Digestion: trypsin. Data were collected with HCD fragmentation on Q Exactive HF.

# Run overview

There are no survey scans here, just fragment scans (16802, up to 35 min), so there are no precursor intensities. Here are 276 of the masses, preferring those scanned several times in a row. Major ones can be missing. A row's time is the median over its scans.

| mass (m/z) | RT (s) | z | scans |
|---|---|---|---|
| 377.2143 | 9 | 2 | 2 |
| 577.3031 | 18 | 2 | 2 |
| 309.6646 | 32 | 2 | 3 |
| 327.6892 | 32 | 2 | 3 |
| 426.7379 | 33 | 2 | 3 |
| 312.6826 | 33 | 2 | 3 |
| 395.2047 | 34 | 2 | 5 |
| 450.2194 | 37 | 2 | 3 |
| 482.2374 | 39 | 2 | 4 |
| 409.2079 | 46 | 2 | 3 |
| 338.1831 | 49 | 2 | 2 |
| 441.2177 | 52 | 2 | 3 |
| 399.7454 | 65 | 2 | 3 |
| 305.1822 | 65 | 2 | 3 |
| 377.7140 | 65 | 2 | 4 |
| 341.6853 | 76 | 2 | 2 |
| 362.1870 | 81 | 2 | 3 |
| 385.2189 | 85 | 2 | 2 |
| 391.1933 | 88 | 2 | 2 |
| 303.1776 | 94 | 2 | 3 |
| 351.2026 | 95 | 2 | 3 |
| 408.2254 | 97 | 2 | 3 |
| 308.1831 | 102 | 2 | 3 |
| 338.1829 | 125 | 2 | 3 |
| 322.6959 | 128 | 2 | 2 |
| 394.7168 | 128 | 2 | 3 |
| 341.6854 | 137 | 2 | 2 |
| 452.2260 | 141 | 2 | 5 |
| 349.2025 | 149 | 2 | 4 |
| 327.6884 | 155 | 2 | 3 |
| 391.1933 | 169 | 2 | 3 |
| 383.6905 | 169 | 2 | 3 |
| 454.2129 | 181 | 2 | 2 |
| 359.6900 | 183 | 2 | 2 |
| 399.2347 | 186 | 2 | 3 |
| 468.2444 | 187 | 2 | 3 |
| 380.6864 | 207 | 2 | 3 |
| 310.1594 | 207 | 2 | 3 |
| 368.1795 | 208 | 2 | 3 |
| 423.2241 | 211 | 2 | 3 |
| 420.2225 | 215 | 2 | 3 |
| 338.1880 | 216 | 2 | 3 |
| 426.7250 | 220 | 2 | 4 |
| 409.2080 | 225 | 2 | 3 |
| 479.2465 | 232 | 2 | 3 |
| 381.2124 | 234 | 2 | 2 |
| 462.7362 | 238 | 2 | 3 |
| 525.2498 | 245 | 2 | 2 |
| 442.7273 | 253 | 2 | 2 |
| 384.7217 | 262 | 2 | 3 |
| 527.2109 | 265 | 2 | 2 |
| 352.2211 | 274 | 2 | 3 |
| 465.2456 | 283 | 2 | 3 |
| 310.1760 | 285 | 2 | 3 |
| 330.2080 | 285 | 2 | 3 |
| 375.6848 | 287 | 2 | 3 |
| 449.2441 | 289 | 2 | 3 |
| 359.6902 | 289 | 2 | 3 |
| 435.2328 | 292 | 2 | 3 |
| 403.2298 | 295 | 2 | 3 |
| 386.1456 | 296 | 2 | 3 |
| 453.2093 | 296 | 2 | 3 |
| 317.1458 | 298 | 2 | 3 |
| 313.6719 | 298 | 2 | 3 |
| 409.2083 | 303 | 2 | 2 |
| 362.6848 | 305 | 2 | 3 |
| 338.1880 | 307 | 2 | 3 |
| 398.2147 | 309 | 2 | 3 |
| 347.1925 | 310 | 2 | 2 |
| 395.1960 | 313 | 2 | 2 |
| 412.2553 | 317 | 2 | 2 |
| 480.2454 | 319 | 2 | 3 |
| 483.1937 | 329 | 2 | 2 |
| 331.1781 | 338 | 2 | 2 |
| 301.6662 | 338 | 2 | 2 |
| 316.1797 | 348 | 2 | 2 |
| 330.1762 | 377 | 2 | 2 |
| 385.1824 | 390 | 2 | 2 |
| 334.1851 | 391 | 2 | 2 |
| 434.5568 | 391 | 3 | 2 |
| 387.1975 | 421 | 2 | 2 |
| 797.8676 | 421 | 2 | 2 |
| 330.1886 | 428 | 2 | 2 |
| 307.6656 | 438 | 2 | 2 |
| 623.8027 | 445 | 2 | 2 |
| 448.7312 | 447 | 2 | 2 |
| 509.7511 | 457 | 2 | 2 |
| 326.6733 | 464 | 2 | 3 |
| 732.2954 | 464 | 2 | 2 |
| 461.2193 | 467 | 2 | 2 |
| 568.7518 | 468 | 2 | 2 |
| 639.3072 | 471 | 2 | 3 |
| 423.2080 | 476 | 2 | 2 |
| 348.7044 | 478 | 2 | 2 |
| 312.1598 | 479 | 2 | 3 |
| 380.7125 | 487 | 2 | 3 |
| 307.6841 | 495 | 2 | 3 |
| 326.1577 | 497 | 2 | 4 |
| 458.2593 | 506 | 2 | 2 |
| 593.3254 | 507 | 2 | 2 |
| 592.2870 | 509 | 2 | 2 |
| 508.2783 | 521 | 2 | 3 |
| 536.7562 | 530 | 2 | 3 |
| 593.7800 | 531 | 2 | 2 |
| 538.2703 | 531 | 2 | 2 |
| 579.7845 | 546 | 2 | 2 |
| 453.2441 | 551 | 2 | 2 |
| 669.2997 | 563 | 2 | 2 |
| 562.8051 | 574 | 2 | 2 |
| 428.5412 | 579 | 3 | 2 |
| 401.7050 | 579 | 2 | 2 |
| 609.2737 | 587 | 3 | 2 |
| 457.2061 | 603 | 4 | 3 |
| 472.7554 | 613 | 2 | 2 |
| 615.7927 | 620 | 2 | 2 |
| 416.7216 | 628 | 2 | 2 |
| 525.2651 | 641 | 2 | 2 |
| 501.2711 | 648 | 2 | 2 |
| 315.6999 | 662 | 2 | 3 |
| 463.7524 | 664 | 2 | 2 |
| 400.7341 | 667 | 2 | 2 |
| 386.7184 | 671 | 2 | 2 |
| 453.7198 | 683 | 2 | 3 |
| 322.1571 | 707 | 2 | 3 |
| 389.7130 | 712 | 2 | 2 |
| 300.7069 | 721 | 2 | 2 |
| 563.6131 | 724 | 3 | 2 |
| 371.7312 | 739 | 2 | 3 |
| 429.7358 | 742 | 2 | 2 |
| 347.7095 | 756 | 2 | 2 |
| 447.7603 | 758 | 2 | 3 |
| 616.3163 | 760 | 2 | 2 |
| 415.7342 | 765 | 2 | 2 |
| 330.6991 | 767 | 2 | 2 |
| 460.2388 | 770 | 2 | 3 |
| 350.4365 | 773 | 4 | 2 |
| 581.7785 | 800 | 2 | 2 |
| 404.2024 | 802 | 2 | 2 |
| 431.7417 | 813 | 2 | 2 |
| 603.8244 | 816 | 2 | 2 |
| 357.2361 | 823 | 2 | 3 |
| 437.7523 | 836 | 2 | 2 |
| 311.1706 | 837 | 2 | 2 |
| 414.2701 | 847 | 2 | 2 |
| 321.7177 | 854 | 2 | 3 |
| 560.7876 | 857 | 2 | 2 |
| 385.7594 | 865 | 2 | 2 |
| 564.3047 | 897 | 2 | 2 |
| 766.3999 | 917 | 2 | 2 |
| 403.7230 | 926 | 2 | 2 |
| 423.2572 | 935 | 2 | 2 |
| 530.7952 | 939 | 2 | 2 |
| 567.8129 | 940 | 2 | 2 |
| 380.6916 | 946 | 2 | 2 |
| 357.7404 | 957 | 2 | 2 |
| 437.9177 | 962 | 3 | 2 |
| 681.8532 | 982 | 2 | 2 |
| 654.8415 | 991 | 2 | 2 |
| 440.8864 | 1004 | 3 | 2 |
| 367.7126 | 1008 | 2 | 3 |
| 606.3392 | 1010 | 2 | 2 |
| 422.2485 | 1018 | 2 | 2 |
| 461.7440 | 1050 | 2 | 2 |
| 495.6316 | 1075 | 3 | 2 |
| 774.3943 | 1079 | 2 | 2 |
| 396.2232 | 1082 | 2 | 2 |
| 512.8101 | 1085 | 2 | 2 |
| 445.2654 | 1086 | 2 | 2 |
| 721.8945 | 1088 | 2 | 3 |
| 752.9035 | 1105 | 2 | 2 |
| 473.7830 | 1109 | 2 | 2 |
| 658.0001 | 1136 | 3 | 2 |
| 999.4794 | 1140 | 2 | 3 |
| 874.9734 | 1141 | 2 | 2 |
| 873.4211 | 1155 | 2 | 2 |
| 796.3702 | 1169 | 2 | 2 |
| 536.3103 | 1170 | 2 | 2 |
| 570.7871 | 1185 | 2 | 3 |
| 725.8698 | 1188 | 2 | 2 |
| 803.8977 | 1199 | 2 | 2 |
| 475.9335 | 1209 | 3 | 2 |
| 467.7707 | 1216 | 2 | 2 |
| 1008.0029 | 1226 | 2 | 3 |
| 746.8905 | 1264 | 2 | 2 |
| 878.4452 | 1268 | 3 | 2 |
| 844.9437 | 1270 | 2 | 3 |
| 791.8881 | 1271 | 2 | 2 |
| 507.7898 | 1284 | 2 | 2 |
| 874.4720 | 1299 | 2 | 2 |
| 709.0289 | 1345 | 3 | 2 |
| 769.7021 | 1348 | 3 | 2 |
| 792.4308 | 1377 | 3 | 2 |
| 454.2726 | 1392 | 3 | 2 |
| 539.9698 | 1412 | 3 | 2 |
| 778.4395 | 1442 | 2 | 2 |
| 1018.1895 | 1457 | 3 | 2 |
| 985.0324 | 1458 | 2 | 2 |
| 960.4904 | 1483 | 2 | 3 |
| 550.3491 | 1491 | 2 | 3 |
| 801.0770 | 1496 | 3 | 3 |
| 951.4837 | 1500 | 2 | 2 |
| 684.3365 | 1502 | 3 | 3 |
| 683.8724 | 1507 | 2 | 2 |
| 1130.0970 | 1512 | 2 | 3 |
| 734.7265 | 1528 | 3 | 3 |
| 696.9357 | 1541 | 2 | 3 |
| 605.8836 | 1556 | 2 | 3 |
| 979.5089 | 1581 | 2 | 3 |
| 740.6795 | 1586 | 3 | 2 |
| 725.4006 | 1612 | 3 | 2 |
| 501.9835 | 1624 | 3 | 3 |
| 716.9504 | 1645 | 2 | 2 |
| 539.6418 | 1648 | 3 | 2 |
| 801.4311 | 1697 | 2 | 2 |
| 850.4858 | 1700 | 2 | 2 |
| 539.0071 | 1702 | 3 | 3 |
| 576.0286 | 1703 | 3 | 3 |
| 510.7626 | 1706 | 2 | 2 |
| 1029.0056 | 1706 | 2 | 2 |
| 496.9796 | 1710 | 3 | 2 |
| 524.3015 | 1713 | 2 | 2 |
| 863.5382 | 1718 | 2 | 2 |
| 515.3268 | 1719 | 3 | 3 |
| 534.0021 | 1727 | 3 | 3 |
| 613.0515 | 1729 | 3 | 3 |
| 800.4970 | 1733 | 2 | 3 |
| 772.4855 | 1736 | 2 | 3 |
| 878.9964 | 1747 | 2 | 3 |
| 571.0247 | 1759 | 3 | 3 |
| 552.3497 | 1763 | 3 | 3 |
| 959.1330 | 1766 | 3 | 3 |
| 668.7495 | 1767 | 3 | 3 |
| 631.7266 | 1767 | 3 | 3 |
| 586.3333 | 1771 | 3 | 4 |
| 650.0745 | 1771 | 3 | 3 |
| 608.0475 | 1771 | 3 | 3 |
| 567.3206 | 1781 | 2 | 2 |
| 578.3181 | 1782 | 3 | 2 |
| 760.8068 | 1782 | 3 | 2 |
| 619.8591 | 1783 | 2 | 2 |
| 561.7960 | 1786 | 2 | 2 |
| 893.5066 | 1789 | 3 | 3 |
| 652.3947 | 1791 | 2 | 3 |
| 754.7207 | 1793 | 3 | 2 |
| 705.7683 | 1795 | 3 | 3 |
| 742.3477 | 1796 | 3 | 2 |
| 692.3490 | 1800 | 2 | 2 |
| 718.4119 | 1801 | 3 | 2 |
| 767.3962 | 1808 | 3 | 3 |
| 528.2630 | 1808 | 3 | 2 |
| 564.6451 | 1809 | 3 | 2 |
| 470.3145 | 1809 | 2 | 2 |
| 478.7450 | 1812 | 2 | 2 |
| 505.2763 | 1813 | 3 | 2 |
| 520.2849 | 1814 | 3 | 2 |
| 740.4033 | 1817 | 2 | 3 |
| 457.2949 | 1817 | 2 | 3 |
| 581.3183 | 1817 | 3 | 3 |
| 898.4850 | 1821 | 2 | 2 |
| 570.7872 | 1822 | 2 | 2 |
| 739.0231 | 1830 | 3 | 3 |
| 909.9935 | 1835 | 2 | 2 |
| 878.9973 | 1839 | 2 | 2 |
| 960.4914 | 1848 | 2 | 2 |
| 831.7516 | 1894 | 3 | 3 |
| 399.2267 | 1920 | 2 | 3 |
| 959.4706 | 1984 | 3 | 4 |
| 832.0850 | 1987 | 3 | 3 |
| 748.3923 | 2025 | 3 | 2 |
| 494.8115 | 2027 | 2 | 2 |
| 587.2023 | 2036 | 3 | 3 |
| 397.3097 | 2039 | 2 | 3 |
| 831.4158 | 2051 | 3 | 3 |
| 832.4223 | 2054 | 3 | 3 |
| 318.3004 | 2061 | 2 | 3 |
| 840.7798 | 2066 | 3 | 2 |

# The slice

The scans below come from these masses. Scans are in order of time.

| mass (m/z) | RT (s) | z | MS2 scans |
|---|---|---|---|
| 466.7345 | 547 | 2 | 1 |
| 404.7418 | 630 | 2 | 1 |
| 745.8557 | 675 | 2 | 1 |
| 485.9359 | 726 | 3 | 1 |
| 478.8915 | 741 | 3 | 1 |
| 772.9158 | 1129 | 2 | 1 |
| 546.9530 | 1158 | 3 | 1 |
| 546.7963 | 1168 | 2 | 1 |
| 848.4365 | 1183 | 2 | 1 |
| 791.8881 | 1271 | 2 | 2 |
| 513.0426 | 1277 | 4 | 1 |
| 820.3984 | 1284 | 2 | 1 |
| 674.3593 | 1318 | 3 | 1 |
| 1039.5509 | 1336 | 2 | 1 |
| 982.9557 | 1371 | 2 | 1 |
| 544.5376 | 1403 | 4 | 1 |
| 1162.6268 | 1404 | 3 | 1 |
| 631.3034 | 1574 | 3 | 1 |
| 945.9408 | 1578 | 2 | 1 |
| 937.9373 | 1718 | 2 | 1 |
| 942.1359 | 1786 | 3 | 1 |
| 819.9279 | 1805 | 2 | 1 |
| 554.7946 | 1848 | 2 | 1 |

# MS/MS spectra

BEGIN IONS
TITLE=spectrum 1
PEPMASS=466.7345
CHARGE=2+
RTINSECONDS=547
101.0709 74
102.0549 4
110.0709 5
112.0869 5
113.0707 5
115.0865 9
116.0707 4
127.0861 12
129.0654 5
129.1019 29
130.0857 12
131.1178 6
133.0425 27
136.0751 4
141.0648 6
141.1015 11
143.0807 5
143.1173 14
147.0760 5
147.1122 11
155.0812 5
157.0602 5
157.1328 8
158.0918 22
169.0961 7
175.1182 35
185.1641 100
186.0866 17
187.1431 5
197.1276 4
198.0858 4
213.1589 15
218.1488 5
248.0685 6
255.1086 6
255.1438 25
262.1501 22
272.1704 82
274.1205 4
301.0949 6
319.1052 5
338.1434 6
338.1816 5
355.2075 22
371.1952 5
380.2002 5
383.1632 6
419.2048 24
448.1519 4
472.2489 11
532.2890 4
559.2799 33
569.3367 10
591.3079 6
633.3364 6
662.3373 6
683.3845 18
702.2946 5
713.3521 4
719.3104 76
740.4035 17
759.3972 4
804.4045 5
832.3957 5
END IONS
Proposed sequence: [Carbamidomethyl]-AGNTLPM[Oxidation]R, moderate, 65%
Labelled peaks:
101.0709 → a1
175.1182 → y1
419.2048 → y3
355.2075 → y3-CH4SO
158.0918 → a2
683.3845 → y6-CH4SO
740.4035 → y7-CH4SO
186.0866 → b2
569.3367 → y5-CH4SO
383.1632 → b4-H2O
633.3364 → y5
129.0654 → b1
112.0869 → immonium R-NH3
804.4045 → y7
532.2890 → y4

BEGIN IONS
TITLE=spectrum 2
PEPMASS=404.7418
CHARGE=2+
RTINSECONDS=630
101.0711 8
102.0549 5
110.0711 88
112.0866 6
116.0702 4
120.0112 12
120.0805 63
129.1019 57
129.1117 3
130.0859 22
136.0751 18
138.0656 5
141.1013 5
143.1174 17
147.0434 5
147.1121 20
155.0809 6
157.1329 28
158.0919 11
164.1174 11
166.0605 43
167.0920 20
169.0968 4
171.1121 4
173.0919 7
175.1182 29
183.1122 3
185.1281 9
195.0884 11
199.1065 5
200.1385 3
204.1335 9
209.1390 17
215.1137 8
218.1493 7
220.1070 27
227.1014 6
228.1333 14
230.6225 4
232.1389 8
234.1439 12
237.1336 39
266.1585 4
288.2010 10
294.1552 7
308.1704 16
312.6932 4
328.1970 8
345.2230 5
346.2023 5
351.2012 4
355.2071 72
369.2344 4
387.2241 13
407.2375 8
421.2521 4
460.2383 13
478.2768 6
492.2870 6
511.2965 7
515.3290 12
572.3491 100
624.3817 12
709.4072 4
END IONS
Proposed sequence: VHGGILGR, high, 90%
Labelled peaks:
572.3491 → y6
110.0711 → immonium H
355.2071 → y7 2+
237.1336 → b2
175.1182 → y1
167.0920 → internal HG-CO
209.1390 → a2
143.1174 → internal GI-CO
228.1333 → internal GGI
515.3290 → y5
195.0884 → internal HG
158.0919 → y1-NH3
215.1137 → y2-NH3
328.1970 → y3-NH3
232.1389 → y2
294.1552 → b3
112.0866 → immonium R-NH3
345.2230 → y3
266.1585 → a3
171.1121 → internal GI
709.4072 → y7
129.1117 → immonium R

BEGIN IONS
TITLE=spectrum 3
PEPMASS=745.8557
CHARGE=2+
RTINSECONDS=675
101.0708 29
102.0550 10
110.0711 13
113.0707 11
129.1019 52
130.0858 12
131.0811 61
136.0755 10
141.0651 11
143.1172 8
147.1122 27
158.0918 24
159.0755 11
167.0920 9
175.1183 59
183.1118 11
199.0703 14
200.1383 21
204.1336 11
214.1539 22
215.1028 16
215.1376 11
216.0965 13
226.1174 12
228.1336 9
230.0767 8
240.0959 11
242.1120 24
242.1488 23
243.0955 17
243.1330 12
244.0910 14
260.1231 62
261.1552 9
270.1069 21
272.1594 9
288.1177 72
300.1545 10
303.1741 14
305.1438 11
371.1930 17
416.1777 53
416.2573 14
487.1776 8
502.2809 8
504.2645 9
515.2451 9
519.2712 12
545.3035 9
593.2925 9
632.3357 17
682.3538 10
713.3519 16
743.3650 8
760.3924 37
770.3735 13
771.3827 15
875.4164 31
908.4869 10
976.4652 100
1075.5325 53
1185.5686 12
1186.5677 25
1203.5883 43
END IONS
Proposed sequence: [Carbamidomethyl]-TEQVTDQSEIQR, high, 85%
Labelled peaks:
976.4652 → y8
288.1177 → b2
260.1231 → a2
131.0811 → a1
175.1183 → y1
1075.5325 → y9
416.1777 → b3
1203.5883 → y10
760.3924 → y6
875.4164 → y7
101.0708 → immonium Q
1186.5677 → y10-NH3
158.0918 → y1-NH3
242.1488 → internal IQ
214.1539 → internal IQ-CO
200.1383 → internal QV-CO
270.1069 → b2-H2O
632.3357 → y5
371.1930 → internal EIQ
416.2573 → y3
303.1741 → y2
244.0910 → internal DQ
216.0965 → internal QS
243.1330 → internal EI
1185.5686 → y10-H2O
215.1376 → internal EI-CO
159.0755 → b1
102.0550 → immonium E
593.2925 → y10-H2O 2+
545.3035 → y4
228.1336 → internal QV
515.2451 → b4
743.3650 → y6-NH3

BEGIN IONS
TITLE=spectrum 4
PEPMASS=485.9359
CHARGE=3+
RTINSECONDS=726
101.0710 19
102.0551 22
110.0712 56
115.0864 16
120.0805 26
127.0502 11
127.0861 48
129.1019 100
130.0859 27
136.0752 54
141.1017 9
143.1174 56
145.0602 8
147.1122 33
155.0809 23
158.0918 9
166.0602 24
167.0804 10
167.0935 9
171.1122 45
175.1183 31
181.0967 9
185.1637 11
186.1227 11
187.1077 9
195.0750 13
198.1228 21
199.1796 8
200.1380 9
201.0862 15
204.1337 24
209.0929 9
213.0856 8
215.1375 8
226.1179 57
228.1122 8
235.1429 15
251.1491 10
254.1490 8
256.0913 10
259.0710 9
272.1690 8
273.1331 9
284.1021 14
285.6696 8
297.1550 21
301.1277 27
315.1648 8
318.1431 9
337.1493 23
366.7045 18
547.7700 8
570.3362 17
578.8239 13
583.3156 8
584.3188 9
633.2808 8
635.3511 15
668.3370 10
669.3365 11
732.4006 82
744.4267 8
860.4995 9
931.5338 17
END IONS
Proposed sequence: VAEPQAKPPTVYR, very high, 99%
Labelled peaks:
732.4006 → y6
143.1174 → a2
136.0752 → immonium Y
171.1122 → b2
175.1183 → y1
102.0551 → immonium E
297.1550 → internal PQA
101.0710 → immonium Q
366.7045 → y6 2+
931.5338 → y8
635.3511 → y5
578.8239 → y10 2+
860.4995 → y7
158.0918 → y1-NH3

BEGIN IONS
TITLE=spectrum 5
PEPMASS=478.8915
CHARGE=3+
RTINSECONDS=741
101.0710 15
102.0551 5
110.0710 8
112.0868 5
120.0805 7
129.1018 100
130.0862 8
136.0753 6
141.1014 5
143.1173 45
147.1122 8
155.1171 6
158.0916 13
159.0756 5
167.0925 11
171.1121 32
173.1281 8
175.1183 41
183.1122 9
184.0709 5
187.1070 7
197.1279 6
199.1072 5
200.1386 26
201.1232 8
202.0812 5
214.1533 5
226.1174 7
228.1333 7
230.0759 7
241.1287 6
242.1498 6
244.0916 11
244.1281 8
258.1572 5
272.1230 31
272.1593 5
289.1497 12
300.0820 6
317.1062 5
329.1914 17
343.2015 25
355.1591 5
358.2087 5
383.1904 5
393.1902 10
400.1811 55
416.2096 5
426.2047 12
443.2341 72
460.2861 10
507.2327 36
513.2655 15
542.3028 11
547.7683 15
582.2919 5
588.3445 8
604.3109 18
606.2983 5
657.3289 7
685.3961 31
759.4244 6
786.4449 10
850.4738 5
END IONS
Proposed sequence: [Carbamidomethyl]-VDQLSNDVNAM[Oxidation]R, moderate, 75%
Labelled peaks:
129.1018 → a1
443.2341 → y4-CH4SO
400.1811 → b3
175.1183 → y1
507.2327 → y4
272.1230 → b2
329.1914 → y3-CH4SO
101.0710 → immonium Q
513.2655 → b4
158.0916 → y1-NH3
542.3028 → y5-CH4SO
393.1902 → y3
244.1281 → a2
657.3289 → y6-CH4SO
606.2983 → y5
258.1572 → y2-CH4SO
317.1062 → internal SND
112.0868 → immonium R-NH3
582.2919 → b5-H2O

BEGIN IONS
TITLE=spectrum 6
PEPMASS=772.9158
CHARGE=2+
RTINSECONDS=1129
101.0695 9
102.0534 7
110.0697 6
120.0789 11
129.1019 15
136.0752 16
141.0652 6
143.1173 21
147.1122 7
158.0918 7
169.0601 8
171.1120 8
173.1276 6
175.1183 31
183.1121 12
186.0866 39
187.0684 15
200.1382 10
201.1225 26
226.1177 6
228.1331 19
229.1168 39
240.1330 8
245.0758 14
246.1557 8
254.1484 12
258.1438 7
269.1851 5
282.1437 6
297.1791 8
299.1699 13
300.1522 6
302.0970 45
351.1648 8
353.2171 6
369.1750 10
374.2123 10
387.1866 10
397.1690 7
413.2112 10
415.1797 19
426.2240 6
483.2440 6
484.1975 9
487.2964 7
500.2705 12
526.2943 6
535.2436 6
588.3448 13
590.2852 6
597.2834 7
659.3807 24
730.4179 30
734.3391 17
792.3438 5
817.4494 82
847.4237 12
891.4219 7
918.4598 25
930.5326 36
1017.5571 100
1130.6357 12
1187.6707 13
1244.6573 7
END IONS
Proposed sequence: LDEGLSLSAATLQAR, very high, 99%
Labelled peaks:
1017.5571 → y10
817.4494 → y8
302.0970 → internal DEG
229.1168 → b2
930.5326 → y9
175.1183 → y1
730.4179 → y7
201.1225 → a2
659.3807 → y6
143.1173 → internal GL-CO
415.1797 → b4
187.0684 → internal EG
245.0758 → internal DE
588.3448 → y5
1187.6707 → y12
387.1866 → a4
374.2123 → y3
101.0695 → immonium Q
171.1120 → internal GL
169.0601 → internal EG-H2O
240.1330 → internal GLS-H2O
246.1557 → y2
597.2834 → b6-H2O
487.2964 → y4
102.0534 → immonium E
258.1438 → internal GLS
397.1690 → b4-H2O
158.0918 → y1-NH3
282.1437 → internal EGL-H2O
300.1522 → internal EGL

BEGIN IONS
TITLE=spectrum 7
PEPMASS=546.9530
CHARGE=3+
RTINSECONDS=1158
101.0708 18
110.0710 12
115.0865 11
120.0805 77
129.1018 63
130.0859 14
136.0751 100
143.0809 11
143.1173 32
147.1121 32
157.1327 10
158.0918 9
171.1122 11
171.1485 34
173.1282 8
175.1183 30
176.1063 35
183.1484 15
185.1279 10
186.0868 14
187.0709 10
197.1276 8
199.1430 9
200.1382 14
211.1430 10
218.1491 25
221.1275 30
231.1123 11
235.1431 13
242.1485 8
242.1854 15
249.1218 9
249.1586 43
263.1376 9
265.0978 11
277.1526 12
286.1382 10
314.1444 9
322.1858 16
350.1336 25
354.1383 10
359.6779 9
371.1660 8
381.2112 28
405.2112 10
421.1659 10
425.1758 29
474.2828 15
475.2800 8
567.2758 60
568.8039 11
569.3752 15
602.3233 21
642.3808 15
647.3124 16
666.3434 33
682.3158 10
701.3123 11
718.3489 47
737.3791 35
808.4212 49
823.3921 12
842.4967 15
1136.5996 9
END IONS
Proposed sequence: YIQGANALAAVGEYAK, very high, 99%
Labelled peaks:
136.0751 → immonium Y
129.1018 → y1-H2O
567.2758 → y5
808.4212 → y8
718.3489 → b7
249.1586 → a2
737.3791 → y7
666.3434 → y6
147.1121 → y1
381.2112 → y3
218.1491 → y2
350.1336 → internal GEY
101.0708 → immonium Q
647.3124 → b6
130.0859 → y1-NH3
200.1382 → y2-H2O
277.1526 → b2
405.2112 → b3
286.1382 → internal VGE
314.1444 → internal GANA
242.1485 → internal AAV
371.1660 → internal QGAN

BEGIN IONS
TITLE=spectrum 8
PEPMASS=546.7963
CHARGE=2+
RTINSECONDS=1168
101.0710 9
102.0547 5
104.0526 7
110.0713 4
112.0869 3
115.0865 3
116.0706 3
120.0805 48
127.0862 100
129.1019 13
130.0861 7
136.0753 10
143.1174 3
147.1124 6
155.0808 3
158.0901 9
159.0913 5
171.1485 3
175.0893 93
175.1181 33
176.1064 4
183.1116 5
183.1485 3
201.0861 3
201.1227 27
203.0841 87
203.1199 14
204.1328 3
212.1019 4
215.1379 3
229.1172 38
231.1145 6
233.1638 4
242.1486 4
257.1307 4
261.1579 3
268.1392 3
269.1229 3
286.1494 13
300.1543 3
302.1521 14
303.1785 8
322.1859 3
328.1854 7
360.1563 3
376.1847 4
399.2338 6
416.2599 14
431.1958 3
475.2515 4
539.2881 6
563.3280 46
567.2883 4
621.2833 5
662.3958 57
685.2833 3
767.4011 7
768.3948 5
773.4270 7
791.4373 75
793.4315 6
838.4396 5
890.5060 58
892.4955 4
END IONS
Proposed sequence: AMVEVFLQR, very high, 99%
Labelled peaks:
175.0893 → a2
203.0841 → b2
791.4373 → y6
890.5060 → y7
662.3958 → y5
120.0805 → immonium F
563.3280 → y4
229.1172 → internal VE
175.1181 → y1
201.1227 → internal VE-CO
203.1199 → internal MV-CO
302.1521 → b3
416.2599 → y3
286.1494 → y2-NH3
101.0710 → immonium Q
158.0901 → y1-NH3
303.1785 → y2
104.0526 → immonium M
773.4270 → y6-H2O
328.1854 → internal VEV
231.1145 → internal MV
399.2338 → y3-NH3
102.0547 → immonium E
242.1486 → internal LQ
475.2515 → internal VEVF
376.1847 → internal EVF
233.1638 → internal FL-CO
431.1958 → b4
261.1579 → internal FL
360.1563 → internal MVE
112.0869 → immonium R-NH3

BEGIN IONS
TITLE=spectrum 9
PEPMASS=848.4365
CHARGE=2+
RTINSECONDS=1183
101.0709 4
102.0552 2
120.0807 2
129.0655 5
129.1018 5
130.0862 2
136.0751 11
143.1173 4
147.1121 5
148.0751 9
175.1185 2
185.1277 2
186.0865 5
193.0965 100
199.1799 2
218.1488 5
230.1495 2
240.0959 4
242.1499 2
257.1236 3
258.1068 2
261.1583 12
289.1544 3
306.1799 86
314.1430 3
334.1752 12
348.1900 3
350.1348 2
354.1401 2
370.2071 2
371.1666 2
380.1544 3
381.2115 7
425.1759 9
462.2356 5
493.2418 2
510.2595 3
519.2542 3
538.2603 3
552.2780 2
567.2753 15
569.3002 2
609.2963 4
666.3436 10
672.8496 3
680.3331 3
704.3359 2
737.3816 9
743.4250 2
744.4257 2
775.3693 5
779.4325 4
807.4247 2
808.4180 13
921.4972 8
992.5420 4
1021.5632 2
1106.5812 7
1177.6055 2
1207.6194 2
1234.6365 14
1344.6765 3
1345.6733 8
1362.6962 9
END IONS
Against scan 7, this peptide measures about 57.02 Da heavier. The peaks in common include scan 7's y1, y2, y3, y5, y6, y7 and y8. Moved by the same mass: scan 7's b2 to 334.1752, b3 to 462.2356, b6 to 704.3359, b7 to 775.3693.
Proposed sequence: [Carbamidomethyl]-YIQGANALAAVGEYAK, moderate, 70%
Labelled peaks:
193.0965 → a1
306.1799 → a2
567.2753 → y5
1234.6365 → y13
808.4180 → y8
334.1752 → b2
136.0751 → immonium Y
666.3436 → y6
1362.6962 → y14
737.3816 → y7
1345.6733 → y14-NH3
921.4972 → y9
381.2115 → y3
1106.5812 → y11
129.1018 → y1-H2O
775.3693 → b7
147.1121 → y1
218.1488 → y2
186.0865 → internal QG
462.2356 → b3
129.0655 → internal GA
992.5420 → y10
101.0709 → immonium Q
257.1236 → internal QGA
519.2542 → b4
672.8496 → y14-H2O 2+
510.2595 → y4
314.1430 → internal GANA
1344.6765 → y14-H2O
185.1277 → internal AL
371.1666 → internal QGAN
1177.6055 → y12
130.0862 → y1-NH3
242.1499 → internal IQ
350.1348 → internal GEY
704.3359 → b6
370.2071 → internal IQGA
102.0552 → immonium E

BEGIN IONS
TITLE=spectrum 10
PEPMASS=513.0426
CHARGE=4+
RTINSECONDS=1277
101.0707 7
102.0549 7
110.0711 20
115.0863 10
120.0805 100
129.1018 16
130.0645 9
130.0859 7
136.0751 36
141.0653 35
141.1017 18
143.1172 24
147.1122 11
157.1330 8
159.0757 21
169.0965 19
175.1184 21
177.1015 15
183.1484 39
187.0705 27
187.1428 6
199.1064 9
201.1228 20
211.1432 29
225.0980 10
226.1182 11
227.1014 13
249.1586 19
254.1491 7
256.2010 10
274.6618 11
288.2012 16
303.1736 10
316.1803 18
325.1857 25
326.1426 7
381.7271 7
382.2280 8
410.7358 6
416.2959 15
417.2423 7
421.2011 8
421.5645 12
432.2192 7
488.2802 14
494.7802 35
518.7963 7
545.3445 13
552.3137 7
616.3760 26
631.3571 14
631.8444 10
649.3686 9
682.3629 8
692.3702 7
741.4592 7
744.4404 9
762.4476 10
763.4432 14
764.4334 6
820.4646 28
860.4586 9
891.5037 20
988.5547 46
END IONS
Proposed sequence: ADLPLLSHTLPAGFAELRK, very high, 99%
Labelled peaks:
120.0805 → immonium F
988.5547 → y9
494.7802 → y9 2+
820.4646 → y7
187.0705 → b2
616.3760 → y5
159.0757 → a2
891.5037 → y8
110.0711 → immonium H
129.1018 → y1-H2O
416.2959 → y3
763.4432 → y6
226.1182 → internal PAG
147.1122 → y1
649.3686 → internal PLLSHT
382.2280 → y6 2+
130.0859 → y1-NH3
102.0549 → immonium E
326.1426 → internal SHT
410.7358 → y7 2+

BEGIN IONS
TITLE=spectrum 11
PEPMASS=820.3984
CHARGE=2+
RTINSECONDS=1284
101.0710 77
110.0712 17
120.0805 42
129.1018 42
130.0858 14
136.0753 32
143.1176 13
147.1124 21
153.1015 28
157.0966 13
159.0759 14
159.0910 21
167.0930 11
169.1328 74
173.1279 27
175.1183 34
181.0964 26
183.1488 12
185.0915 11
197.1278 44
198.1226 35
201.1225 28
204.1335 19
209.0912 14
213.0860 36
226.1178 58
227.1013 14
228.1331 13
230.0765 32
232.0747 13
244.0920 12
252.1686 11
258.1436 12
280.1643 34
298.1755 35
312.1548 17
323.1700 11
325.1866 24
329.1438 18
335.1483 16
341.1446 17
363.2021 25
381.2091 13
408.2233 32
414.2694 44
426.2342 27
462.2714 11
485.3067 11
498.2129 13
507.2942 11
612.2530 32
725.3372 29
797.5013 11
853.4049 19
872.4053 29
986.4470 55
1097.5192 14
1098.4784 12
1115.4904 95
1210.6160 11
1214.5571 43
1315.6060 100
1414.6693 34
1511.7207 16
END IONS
Proposed sequence: [Carbamidomethyl]-APVTVENFLNYC[Carbamidomethyl]R, moderate, 70%
Labelled peaks:
1315.6060 → y10
1115.4904 → y8
101.0710 → a1
169.1328 → internal PV-CO
226.1178 → b2
986.4470 → y7
197.1278 → internal PV
1214.5571 → y9
120.0805 → immonium F
198.1226 → a2
298.1755 → internal PVT
175.1183 → y1
280.1643 → internal PVT-H2O
1414.6693 → y11
612.2530 → y4
408.2233 → b4-H2O
136.0753 → immonium Y
725.3372 → y5
872.4053 → y6
201.1225 → internal VT
426.2342 → b4
173.1279 → internal VT-CO
325.1866 → b3
335.1483 → y2
1511.7207 → y12
498.2129 → y3
228.1331 → internal LN
244.0920 → internal EN
507.2942 → b5-H2O

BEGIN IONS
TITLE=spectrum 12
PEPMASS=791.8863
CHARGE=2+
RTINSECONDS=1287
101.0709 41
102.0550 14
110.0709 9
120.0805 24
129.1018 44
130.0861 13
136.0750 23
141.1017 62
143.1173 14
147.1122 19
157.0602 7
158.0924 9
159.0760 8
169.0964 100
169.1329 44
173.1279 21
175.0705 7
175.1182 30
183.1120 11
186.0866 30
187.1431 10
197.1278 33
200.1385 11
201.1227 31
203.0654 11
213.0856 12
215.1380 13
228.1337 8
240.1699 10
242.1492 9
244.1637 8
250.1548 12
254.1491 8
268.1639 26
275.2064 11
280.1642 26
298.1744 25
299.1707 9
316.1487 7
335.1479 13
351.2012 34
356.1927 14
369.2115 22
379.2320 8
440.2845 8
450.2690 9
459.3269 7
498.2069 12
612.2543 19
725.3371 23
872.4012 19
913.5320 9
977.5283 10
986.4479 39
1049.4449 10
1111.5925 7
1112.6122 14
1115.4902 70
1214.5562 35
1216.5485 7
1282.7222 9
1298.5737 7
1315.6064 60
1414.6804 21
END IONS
Proposed sequence: APVTVENFLNYC[Carbamidomethyl]R, very high, 99%
Labelled peaks:
169.0964 → b2
1115.4902 → y8
141.1017 → a2
1315.6064 → y10
169.1329 → internal PV-CO
986.4479 → y7
1214.5562 → y9
351.2012 → b4-H2O
197.1278 → internal PV
201.1227 → internal VT
175.1182 → y1
280.1642 → internal PVT-H2O
268.1639 → b3
298.1744 → internal PVT
120.0805 → immonium F
136.0750 → immonium Y
725.3371 → y5
369.2115 → b4
173.1279 → internal VT-CO
1414.6804 → y11
872.4012 → y6
612.2543 → y4
102.0550 → immonium E
335.1479 → y2
498.2069 → y3
250.1548 → b3-H2O
200.1385 → internal LN-CO
183.1120 → internal VT-H2O
240.1699 → a3
158.0924 → y1-NH3
450.2690 → b5-H2O
228.1337 → internal LN
1298.5737 → y10-NH3

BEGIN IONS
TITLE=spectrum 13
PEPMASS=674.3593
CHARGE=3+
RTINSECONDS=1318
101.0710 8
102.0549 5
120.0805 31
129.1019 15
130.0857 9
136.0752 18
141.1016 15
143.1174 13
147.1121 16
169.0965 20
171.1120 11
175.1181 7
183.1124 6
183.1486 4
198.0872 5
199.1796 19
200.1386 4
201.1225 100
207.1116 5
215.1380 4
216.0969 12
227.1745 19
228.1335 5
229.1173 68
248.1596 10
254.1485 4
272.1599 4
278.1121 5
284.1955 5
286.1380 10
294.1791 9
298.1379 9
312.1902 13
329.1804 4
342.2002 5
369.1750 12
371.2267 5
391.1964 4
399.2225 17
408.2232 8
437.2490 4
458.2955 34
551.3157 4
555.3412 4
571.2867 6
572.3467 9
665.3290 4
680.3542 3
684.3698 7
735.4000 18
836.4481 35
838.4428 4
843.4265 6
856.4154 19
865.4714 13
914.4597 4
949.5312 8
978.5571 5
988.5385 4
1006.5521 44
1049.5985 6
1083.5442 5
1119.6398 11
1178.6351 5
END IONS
Proposed sequence: ILINTPASQGGIGDLYNFK, very high, 99%
Labelled peaks:
120.0805 → immonium F
199.1796 → a2
227.1745 → b2
856.4154 → y7
136.0752 → immonium Y
399.2225 → internal IGDL
147.1121 → y1
129.1019 → y1-H2O
286.1380 → internal IGD
130.0857 → y1-NH3
294.1791 → y2
101.0710 → immonium Q
408.2232 → y3
684.3698 → y5
571.2867 → y4
228.1335 → internal GGI
1083.5442 → y10
391.1964 → y3-NH3
329.1804 → internal INT

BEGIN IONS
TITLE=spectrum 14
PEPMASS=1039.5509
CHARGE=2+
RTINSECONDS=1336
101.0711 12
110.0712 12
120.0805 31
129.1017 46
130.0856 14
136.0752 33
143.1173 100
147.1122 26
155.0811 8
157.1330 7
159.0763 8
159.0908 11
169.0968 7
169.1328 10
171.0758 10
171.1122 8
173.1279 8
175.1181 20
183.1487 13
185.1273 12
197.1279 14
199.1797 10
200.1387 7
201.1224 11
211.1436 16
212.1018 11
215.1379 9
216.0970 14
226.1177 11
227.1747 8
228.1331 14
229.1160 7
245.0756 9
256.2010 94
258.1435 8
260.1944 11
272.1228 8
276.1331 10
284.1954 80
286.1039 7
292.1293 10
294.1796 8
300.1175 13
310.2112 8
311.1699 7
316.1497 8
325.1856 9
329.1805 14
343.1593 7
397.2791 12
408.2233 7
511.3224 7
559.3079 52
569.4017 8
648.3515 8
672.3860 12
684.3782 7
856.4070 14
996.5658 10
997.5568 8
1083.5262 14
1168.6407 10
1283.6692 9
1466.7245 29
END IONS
Relative to scan 13, the neutral mass is about 57.03 Da heavier. The peaks in common include that scan's y1, y2 and y3.
Proposed sequence: [Carbamidomethyl]-ILINTPASQGGIGDLYNFK, high, 85%
Labelled peaks:
143.1173 → a1
256.2010 → a2
284.1954 → b2
129.1017 → y1-H2O
136.0752 → immonium Y
120.0805 → immonium F
1466.7245 → y14
147.1122 → y1
329.1805 → internal INT
130.0856 → y1-NH3
216.0970 → internal NT
228.1331 → internal IN
397.2791 → b3
101.0711 → immonium Q
201.1224 → internal DL-CO
199.1797 → internal LI-CO
294.1796 → y2
159.0763 → internal AS
227.1747 → internal LI
171.1122 → b1
343.1593 → internal GIGD
169.0968 → internal PA
311.1699 → internal INT-H2O
200.1387 → internal IN-CO
511.3224 → b4
408.2233 → y3
229.1160 → internal DL

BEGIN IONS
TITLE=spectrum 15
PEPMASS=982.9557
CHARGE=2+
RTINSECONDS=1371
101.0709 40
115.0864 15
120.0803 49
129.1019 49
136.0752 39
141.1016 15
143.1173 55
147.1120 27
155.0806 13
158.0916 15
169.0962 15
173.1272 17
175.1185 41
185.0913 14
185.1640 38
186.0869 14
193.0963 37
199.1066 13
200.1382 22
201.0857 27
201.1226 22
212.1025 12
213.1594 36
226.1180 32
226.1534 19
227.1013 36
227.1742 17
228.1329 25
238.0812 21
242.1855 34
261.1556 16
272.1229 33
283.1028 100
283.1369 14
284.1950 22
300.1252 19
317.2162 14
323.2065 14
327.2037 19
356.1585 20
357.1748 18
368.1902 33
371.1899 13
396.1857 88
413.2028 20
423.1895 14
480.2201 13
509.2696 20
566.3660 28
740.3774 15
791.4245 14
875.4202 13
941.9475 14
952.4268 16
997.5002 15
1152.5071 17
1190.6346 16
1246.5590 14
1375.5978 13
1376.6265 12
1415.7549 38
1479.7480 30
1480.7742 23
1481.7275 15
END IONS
Proposed sequence: [Carbamidomethyl]-QNLIESAAEASEELM[Oxidation]EK, low, 40%
Labelled peaks:
283.1028 → b2-NH3
396.1857 → b3-NH3
129.1019 → y1-H2O
101.0709 → immonium Q
272.1229 → internal AAE
147.1120 → y1
509.2696 → b4-NH3
1152.5071 → y10
952.4268 → y8
158.0916 → a1
423.1895 → y3
186.0869 → b1

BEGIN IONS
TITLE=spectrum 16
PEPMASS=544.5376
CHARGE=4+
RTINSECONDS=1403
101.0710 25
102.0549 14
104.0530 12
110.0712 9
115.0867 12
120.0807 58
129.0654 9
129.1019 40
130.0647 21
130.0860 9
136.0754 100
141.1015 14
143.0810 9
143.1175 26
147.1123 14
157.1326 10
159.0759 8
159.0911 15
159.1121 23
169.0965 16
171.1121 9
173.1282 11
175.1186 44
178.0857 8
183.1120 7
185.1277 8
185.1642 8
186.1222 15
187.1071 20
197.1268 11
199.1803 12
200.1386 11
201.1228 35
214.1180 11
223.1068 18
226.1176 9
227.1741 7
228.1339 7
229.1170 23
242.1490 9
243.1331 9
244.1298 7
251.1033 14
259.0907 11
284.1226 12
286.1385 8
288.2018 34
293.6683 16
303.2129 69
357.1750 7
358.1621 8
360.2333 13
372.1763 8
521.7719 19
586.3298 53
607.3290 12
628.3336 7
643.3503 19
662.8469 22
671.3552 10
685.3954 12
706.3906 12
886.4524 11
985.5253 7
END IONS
Proposed sequence: YSVEELIQDLD[Carbamidomethyl]KVPADKR, very low, 15%; YSVEELIQDLDK[Carbamidomethyl]VPADKR, very low, 15%; YSVEELIQD[Carbamidomethyl]LDKVPADKR, very low, 5%
The site of the modification is ambiguous.
Labelled peaks, taking the likeliest candidate:
136.0754 → immonium Y
303.2129 → y2
586.3298 → y5
175.1186 → y1
101.0710 → immonium Q
662.8469 → y11-NH3 2+
223.1068 → a2
293.6683 → y5 2+
102.0549 → immonium E
251.1033 → b2
607.3290 → y10 2+
685.3954 → y6
284.1226 → internal PAD
671.3552 → y11 2+
358.1621 → internal VEE
372.1763 → internal EEL
357.1750 → internal IQD

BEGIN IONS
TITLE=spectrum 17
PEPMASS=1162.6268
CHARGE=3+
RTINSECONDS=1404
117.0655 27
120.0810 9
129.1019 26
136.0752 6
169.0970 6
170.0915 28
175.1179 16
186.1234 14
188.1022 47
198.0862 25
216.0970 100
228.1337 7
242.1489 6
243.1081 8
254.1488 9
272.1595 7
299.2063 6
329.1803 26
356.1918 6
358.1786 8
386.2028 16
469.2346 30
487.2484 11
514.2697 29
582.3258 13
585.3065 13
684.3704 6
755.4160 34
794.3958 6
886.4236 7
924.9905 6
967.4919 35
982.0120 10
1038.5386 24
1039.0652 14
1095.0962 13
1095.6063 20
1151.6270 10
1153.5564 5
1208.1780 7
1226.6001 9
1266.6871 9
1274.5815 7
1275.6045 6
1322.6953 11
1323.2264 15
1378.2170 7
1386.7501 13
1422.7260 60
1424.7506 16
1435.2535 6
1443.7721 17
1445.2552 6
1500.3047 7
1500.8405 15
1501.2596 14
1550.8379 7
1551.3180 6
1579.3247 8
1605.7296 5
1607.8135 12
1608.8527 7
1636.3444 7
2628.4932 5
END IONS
Proposed sequence: [Carbamidomethyl]-SALGTLNQNDLLLLNGALGKPVSTAPDAVAPQNR, moderate, 75%
Labelled peaks:
216.0970 → b2
1422.7260 → y14
188.1022 → a2
967.4919 → y9
755.4160 → y7
469.2346 → b5-H2O
514.2697 → y4
117.0655 → a1
329.1803 → b3
198.0862 → b2-H2O
1038.5386 → y10
1095.6063 → y22 2+ iso1
1443.7721 → y28 2+
175.1179 → y1
386.2028 → b4
186.1234 → internal GK
1386.7501 → y27 2+
1095.0962 → y22 2+
585.3065 → y5
582.3258 → b6-H2O
1607.8135 → y16
1322.6953 → y26 2+
487.2484 → b5
982.0120 → y20 2+
1151.6270 → y23 2+
1226.6001 → y12
254.1488 → internal LGT-H2O
1579.3247 → y31 2+
243.1081 → internal NQ
272.1595 → internal LGT
1550.8379 → y15
1378.2170 → y27-NH3 2+
1500.3047 → y29 2+
1208.1780 → y24 2+
228.1337 → internal LN
924.9905 → y19 2+
1435.2535 → y28-NH3 2+
299.2063 → internal LGK
356.1918 → internal LNQ
684.3704 → y6
169.0970 → internal AP
242.1489 → internal ALG

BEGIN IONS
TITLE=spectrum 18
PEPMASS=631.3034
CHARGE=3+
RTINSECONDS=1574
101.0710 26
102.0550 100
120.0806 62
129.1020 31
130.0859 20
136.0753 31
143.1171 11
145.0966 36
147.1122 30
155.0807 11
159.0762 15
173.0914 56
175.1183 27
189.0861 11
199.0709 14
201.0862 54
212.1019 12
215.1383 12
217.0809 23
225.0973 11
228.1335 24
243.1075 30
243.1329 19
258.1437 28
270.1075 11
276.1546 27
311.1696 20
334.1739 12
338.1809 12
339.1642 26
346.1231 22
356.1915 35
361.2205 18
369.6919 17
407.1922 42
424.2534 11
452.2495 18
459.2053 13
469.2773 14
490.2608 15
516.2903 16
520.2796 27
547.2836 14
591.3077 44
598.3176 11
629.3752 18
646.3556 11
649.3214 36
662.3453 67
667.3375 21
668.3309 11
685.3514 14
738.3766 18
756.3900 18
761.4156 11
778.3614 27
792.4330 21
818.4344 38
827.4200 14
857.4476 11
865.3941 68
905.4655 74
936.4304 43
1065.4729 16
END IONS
Proposed sequence: QNLIESAAEASEELMEK, very high, 99%
Labelled peaks:
102.0550 → immonium E
865.3941 → y7
936.4304 → y8
407.1922 → y3
649.3214 → y5
356.1915 → b3
129.1020 → y1-H2O
243.1075 → b2
147.1122 → y1
258.1437 → y2-H2O
520.2796 → y4
276.1546 → y2
778.3614 → y6
339.1642 → b3-NH3
101.0710 → a1
346.1231 → internal SEE
667.3375 → b6-H2O
130.0859 → y1-NH3
756.3900 → b7
452.2495 → b4-NH3
738.3766 → b7-H2O
1065.4729 → y9
685.3514 → b6
469.2773 → b4
827.4200 → b8
459.2053 → internal SEEL
338.1809 → b3-H2O
225.0973 → b2-H2O
598.3176 → b5
Probable second peptide in the scan: TALNFVQTLSGVATEVSR, 3+, precursor 631.67. Ions: b2 173.0914, y1 175.1183, y3 361.2205, y4 490.2608, b5 547.2836, y5 591.3077, b6 646.3556, y6 662.3453, y7 761.4156, y8 818.4344, y9 905.4655

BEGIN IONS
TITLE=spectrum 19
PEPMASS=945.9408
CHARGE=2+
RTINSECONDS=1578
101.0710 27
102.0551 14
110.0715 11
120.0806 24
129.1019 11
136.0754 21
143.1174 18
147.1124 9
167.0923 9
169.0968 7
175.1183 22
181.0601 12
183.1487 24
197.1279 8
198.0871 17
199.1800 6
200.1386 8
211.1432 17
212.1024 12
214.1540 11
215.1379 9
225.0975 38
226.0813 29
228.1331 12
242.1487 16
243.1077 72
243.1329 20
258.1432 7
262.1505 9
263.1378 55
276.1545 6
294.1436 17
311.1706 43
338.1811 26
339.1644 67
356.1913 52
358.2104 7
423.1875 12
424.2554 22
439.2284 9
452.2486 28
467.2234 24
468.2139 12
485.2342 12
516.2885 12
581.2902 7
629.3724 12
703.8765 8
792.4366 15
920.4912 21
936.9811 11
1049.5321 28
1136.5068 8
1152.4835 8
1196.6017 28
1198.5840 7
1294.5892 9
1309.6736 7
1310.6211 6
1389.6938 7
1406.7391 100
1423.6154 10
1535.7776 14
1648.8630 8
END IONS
Proposed sequence: [Gln->pyro-Glu]-QNLIESAAEASEELM[Oxidation]EK, high, 90%
Labelled peaks:
339.1644 → b3
311.1706 → a3
226.0813 → b2
452.2486 → b4
101.0710 → immonium Q
424.2554 → a4
198.0871 → a2
102.0551 → immonium E
423.1875 → y3
129.1019 → y1-H2O
147.1124 → y1
581.2902 → b5
258.1432 → y2-H2O
276.1545 → y2
Probable second peptide in the scan: QNLEPLFEQYINNLR, 2+, precursor 945.99. Ions: y1 175.1183, b2 243.1077, b3 356.1913, b4 485.2342, y4 516.2885, y5 629.3724, y6 792.4366, y7 920.4912, y8 1049.5321, y9 1196.6017, y11 1406.7391, y12 1535.7776, y13 1648.8630

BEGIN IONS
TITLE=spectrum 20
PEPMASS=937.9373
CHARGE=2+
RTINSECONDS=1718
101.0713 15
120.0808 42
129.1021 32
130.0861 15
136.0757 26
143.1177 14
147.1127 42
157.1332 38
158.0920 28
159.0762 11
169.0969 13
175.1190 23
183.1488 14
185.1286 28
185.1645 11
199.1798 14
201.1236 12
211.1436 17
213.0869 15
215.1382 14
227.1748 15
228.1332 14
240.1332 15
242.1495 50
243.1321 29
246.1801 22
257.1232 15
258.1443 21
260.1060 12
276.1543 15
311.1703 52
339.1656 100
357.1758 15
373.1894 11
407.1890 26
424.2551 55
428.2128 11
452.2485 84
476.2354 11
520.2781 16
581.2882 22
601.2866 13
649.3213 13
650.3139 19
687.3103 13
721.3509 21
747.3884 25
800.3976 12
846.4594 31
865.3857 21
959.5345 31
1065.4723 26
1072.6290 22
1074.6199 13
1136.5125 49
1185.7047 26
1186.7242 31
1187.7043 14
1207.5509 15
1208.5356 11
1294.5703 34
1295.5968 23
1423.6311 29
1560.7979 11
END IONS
Compared with scan 19, this peptide measures about 16.01 Da lighter. The peaks in common include that scan's b3, b4, b5, y1 and y2. Shifted by that mass: that scan's y3 to 407.1890.
Proposed sequence: [Gln->pyro-Glu]-QNLIESAAEASEELMEK, very high, 99%
Labelled peaks:
339.1656 → b3
452.2485 → b4
424.2551 → a4
311.1703 → a3
1136.5125 → y10
147.1127 → y1
1294.5703 → y12
129.1021 → y1-H2O
1423.6311 → y13
243.1321 → internal IE
1065.4723 → y9
407.1890 → y3
581.2882 → b5
258.1443 → y2-H2O
865.3857 → y7
721.3509 → b7-H2O
650.3139 → b6-H2O
520.2781 → y4
130.0861 → y1-NH3
1207.5509 → y11
101.0713 → immonium Q
227.1748 → internal LI
276.1543 → y2
228.1332 → internal NL
199.1798 → internal LI-CO
215.1382 → internal IE-CO
649.3213 → y5
159.0762 → internal SA
1208.5356 → b12-H2O

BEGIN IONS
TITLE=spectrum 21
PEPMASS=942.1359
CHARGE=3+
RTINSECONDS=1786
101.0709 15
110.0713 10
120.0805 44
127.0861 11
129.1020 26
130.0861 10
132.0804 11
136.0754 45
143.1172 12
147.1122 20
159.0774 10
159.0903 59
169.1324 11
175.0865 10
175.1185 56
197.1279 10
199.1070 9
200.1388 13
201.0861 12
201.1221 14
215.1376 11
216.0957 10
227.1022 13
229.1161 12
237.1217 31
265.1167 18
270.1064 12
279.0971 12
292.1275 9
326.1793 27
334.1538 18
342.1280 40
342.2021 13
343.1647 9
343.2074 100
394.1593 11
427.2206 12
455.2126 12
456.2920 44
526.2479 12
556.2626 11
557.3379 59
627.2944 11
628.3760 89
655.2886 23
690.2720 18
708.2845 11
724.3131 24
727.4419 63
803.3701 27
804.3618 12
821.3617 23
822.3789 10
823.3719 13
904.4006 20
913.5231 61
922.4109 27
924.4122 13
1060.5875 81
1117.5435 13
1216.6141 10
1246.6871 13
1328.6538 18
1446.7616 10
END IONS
Proposed sequence: TYEGADALTPEDIAESVFWVATLPAR as its M+2 isotope, very high, 99%
Labelled peaks:
343.2074 → y3
628.3760 → y6
1060.5875 → y9
727.4419 → y7
913.5231 → y8
159.0903 → immonium W
557.3379 → y5
175.1185 → y1
136.0754 → immonium Y
120.0805 → immonium F
456.2920 → y4
342.1280 → internal PED
237.1217 → a2
326.1793 → y3-NH3
922.4109 → b9
821.3617 → b8
655.2886 → internal PEDIAE
904.4006 → b9-H2O
265.1167 → b2
690.2720 → b7-H2O
334.1538 → internal FW
201.1221 → internal DI-CO
227.1022 → internal PE
1246.6871 → y11
526.2479 → internal PEDIA
455.2126 → internal PEDI
201.0861 → internal AE
229.1161 → internal DI
215.1376 → internal LT
708.2845 → b7
394.1593 → b3
197.1279 → internal LT-H2O
1446.7616 → y13
199.1070 → internal TP

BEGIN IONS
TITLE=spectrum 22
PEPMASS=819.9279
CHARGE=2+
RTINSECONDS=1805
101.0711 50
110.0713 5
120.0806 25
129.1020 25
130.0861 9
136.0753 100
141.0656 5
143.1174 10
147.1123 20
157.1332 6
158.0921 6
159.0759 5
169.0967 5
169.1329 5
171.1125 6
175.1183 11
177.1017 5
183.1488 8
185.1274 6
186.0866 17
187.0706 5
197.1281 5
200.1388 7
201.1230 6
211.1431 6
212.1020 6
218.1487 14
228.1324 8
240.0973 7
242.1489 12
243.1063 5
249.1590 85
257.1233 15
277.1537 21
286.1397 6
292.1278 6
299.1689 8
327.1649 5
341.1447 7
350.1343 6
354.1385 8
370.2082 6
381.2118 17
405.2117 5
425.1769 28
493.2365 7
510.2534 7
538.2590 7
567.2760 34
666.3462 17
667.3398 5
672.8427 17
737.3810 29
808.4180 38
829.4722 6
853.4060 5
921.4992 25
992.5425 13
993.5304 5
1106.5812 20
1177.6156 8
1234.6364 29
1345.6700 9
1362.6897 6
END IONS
Same neutral mass as scan 7, in a different charge state, but 11 min later. Shared peaks include that scan's b3, y1, y2, y3, y5, y6, y7 and y8.
Proposed sequence: YIQGANALAAVGEYAK, very high, 99%
Labelled peaks:
136.0753 → immonium Y
249.1590 → a2
101.0711 → immonium Q
808.4180 → y8
567.2760 → y5
1234.6364 → y13
737.3810 → y7
921.4992 → y9
129.1020 → y1-H2O
277.1537 → b2
147.1123 → y1
1106.5812 → y11
666.3462 → y6
186.0866 → internal QG
381.2118 → y3
672.8427 → y14-H2O 2+
257.1233 → internal QGA
218.1487 → y2
992.5425 → y10
242.1489 → internal IQ
143.1174 → internal AV-CO
1345.6700 → y14-NH3
130.0861 → y1-NH3
299.1689 → internal IQG
1177.6156 → y12
228.1324 → internal AVG
200.1388 → y2-H2O
510.2534 → y4
171.1125 → internal AV
158.0921 → internal QG-CO
201.1230 → y2-NH3
185.1274 → internal AL
1362.6897 → y14
350.1343 → internal GEY
370.2082 → internal IQGA
286.1397 → internal VGE
157.1332 → internal AL-CO
243.1063 → internal GAN
187.0706 → internal GE
405.2117 → b3
159.0759 → internal GE-CO

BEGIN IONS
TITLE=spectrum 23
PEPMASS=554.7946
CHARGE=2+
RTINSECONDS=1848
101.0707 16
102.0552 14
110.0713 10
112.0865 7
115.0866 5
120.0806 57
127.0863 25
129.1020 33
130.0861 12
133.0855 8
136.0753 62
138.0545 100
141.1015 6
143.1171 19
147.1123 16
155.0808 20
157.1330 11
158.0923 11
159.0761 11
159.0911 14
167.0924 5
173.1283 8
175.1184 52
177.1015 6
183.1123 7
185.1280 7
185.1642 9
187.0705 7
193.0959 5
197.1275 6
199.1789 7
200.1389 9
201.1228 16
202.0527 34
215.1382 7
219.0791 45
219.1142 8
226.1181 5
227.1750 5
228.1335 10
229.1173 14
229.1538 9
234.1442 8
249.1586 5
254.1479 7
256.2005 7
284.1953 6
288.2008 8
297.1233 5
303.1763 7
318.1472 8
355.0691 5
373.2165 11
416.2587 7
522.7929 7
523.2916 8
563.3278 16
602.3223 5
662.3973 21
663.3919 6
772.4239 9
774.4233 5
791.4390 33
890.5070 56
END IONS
Against scan 8, the neutral mass is about 16.00 Da heavier. Recurring here: that scan's y1, y2, y3, y4, y5, y6 and y7. Moved by the same mass: scan 8's b2 to 219.0791, b3 to 318.1472.
Proposed sequence: AM[Oxidation]VEVFLQR, very high, 99%
Labelled peaks:
120.0806 → immonium F
890.5070 → y7
175.1184 → y1
219.0791 → b2
791.4390 → y6
662.3973 → y5
155.0808 → b2-CH4SO
101.0707 → immonium Q
563.3278 → y4
102.0552 → immonium E
158.0923 → y1-NH3
523.2916 → precursor-CH4SO 2+ iso1
318.1472 → b3
254.1479 → b3-CH4SO
416.2587 → y3
303.1763 → y2
522.7929 → precursor-CH4SO 2+
112.0865 → immonium R-NH3

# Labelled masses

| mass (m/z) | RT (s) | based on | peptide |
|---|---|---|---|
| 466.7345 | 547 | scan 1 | [Carbamidomethyl]-AGNTLPM[Oxidation]R (uncertain) |
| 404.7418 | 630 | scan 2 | VHGGILGR |
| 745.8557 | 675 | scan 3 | [Carbamidomethyl]-TEQVTDQSEIQR |
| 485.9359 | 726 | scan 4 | VAEPQAKPPTVYR |
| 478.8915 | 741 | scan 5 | [Carbamidomethyl]-VDQLSNDVNAM[Oxidation]R (uncertain) |
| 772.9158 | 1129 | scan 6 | LDEGLSLSAATLQAR |
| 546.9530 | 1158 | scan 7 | YIQGANALAAVGEYAK |
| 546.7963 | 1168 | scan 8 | AMVEVFLQR |
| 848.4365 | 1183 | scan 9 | [Carbamidomethyl]-YIQGANALAAVGEYAK (uncertain) |
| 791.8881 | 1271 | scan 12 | APVTVENFLNYC[Carbamidomethyl]R |
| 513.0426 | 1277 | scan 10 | ADLPLLSHTLPAGFAELRK |
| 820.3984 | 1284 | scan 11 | [Carbamidomethyl]-APVTVENFLNYC[Carbamidomethyl]R (uncertain) |
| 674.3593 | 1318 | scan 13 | ILINTPASQGGIGDLYNFK |
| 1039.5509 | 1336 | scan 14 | [Carbamidomethyl]-ILINTPASQGGIGDLYNFK |
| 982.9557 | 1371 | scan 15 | [Carbamidomethyl]-QNLIESAAEASEELM[Oxidation]EK (only a guess) |
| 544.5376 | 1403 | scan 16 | YSVEELIQDLD[Carbamidomethyl]KVPADKR (only a guess) |
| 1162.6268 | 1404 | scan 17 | [Carbamidomethyl]-SALGTLNQNDLLLLNGALGKPVSTAPDAVAPQNR (uncertain) |
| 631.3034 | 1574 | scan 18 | QNLIESAAEASEELMEK |
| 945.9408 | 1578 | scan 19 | [Gln->pyro-Glu]-QNLIESAAEASEELM[Oxidation]EK |
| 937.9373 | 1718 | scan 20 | [Gln->pyro-Glu]-QNLIESAAEASEELMEK |
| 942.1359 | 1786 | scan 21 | TYEGADALTPEDIAESVFWVATLPAR as its M+2 isotope |
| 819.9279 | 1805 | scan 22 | YIQGANALAAVGEYAK |
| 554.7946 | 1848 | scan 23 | AM[Oxidation]VEVFLQR |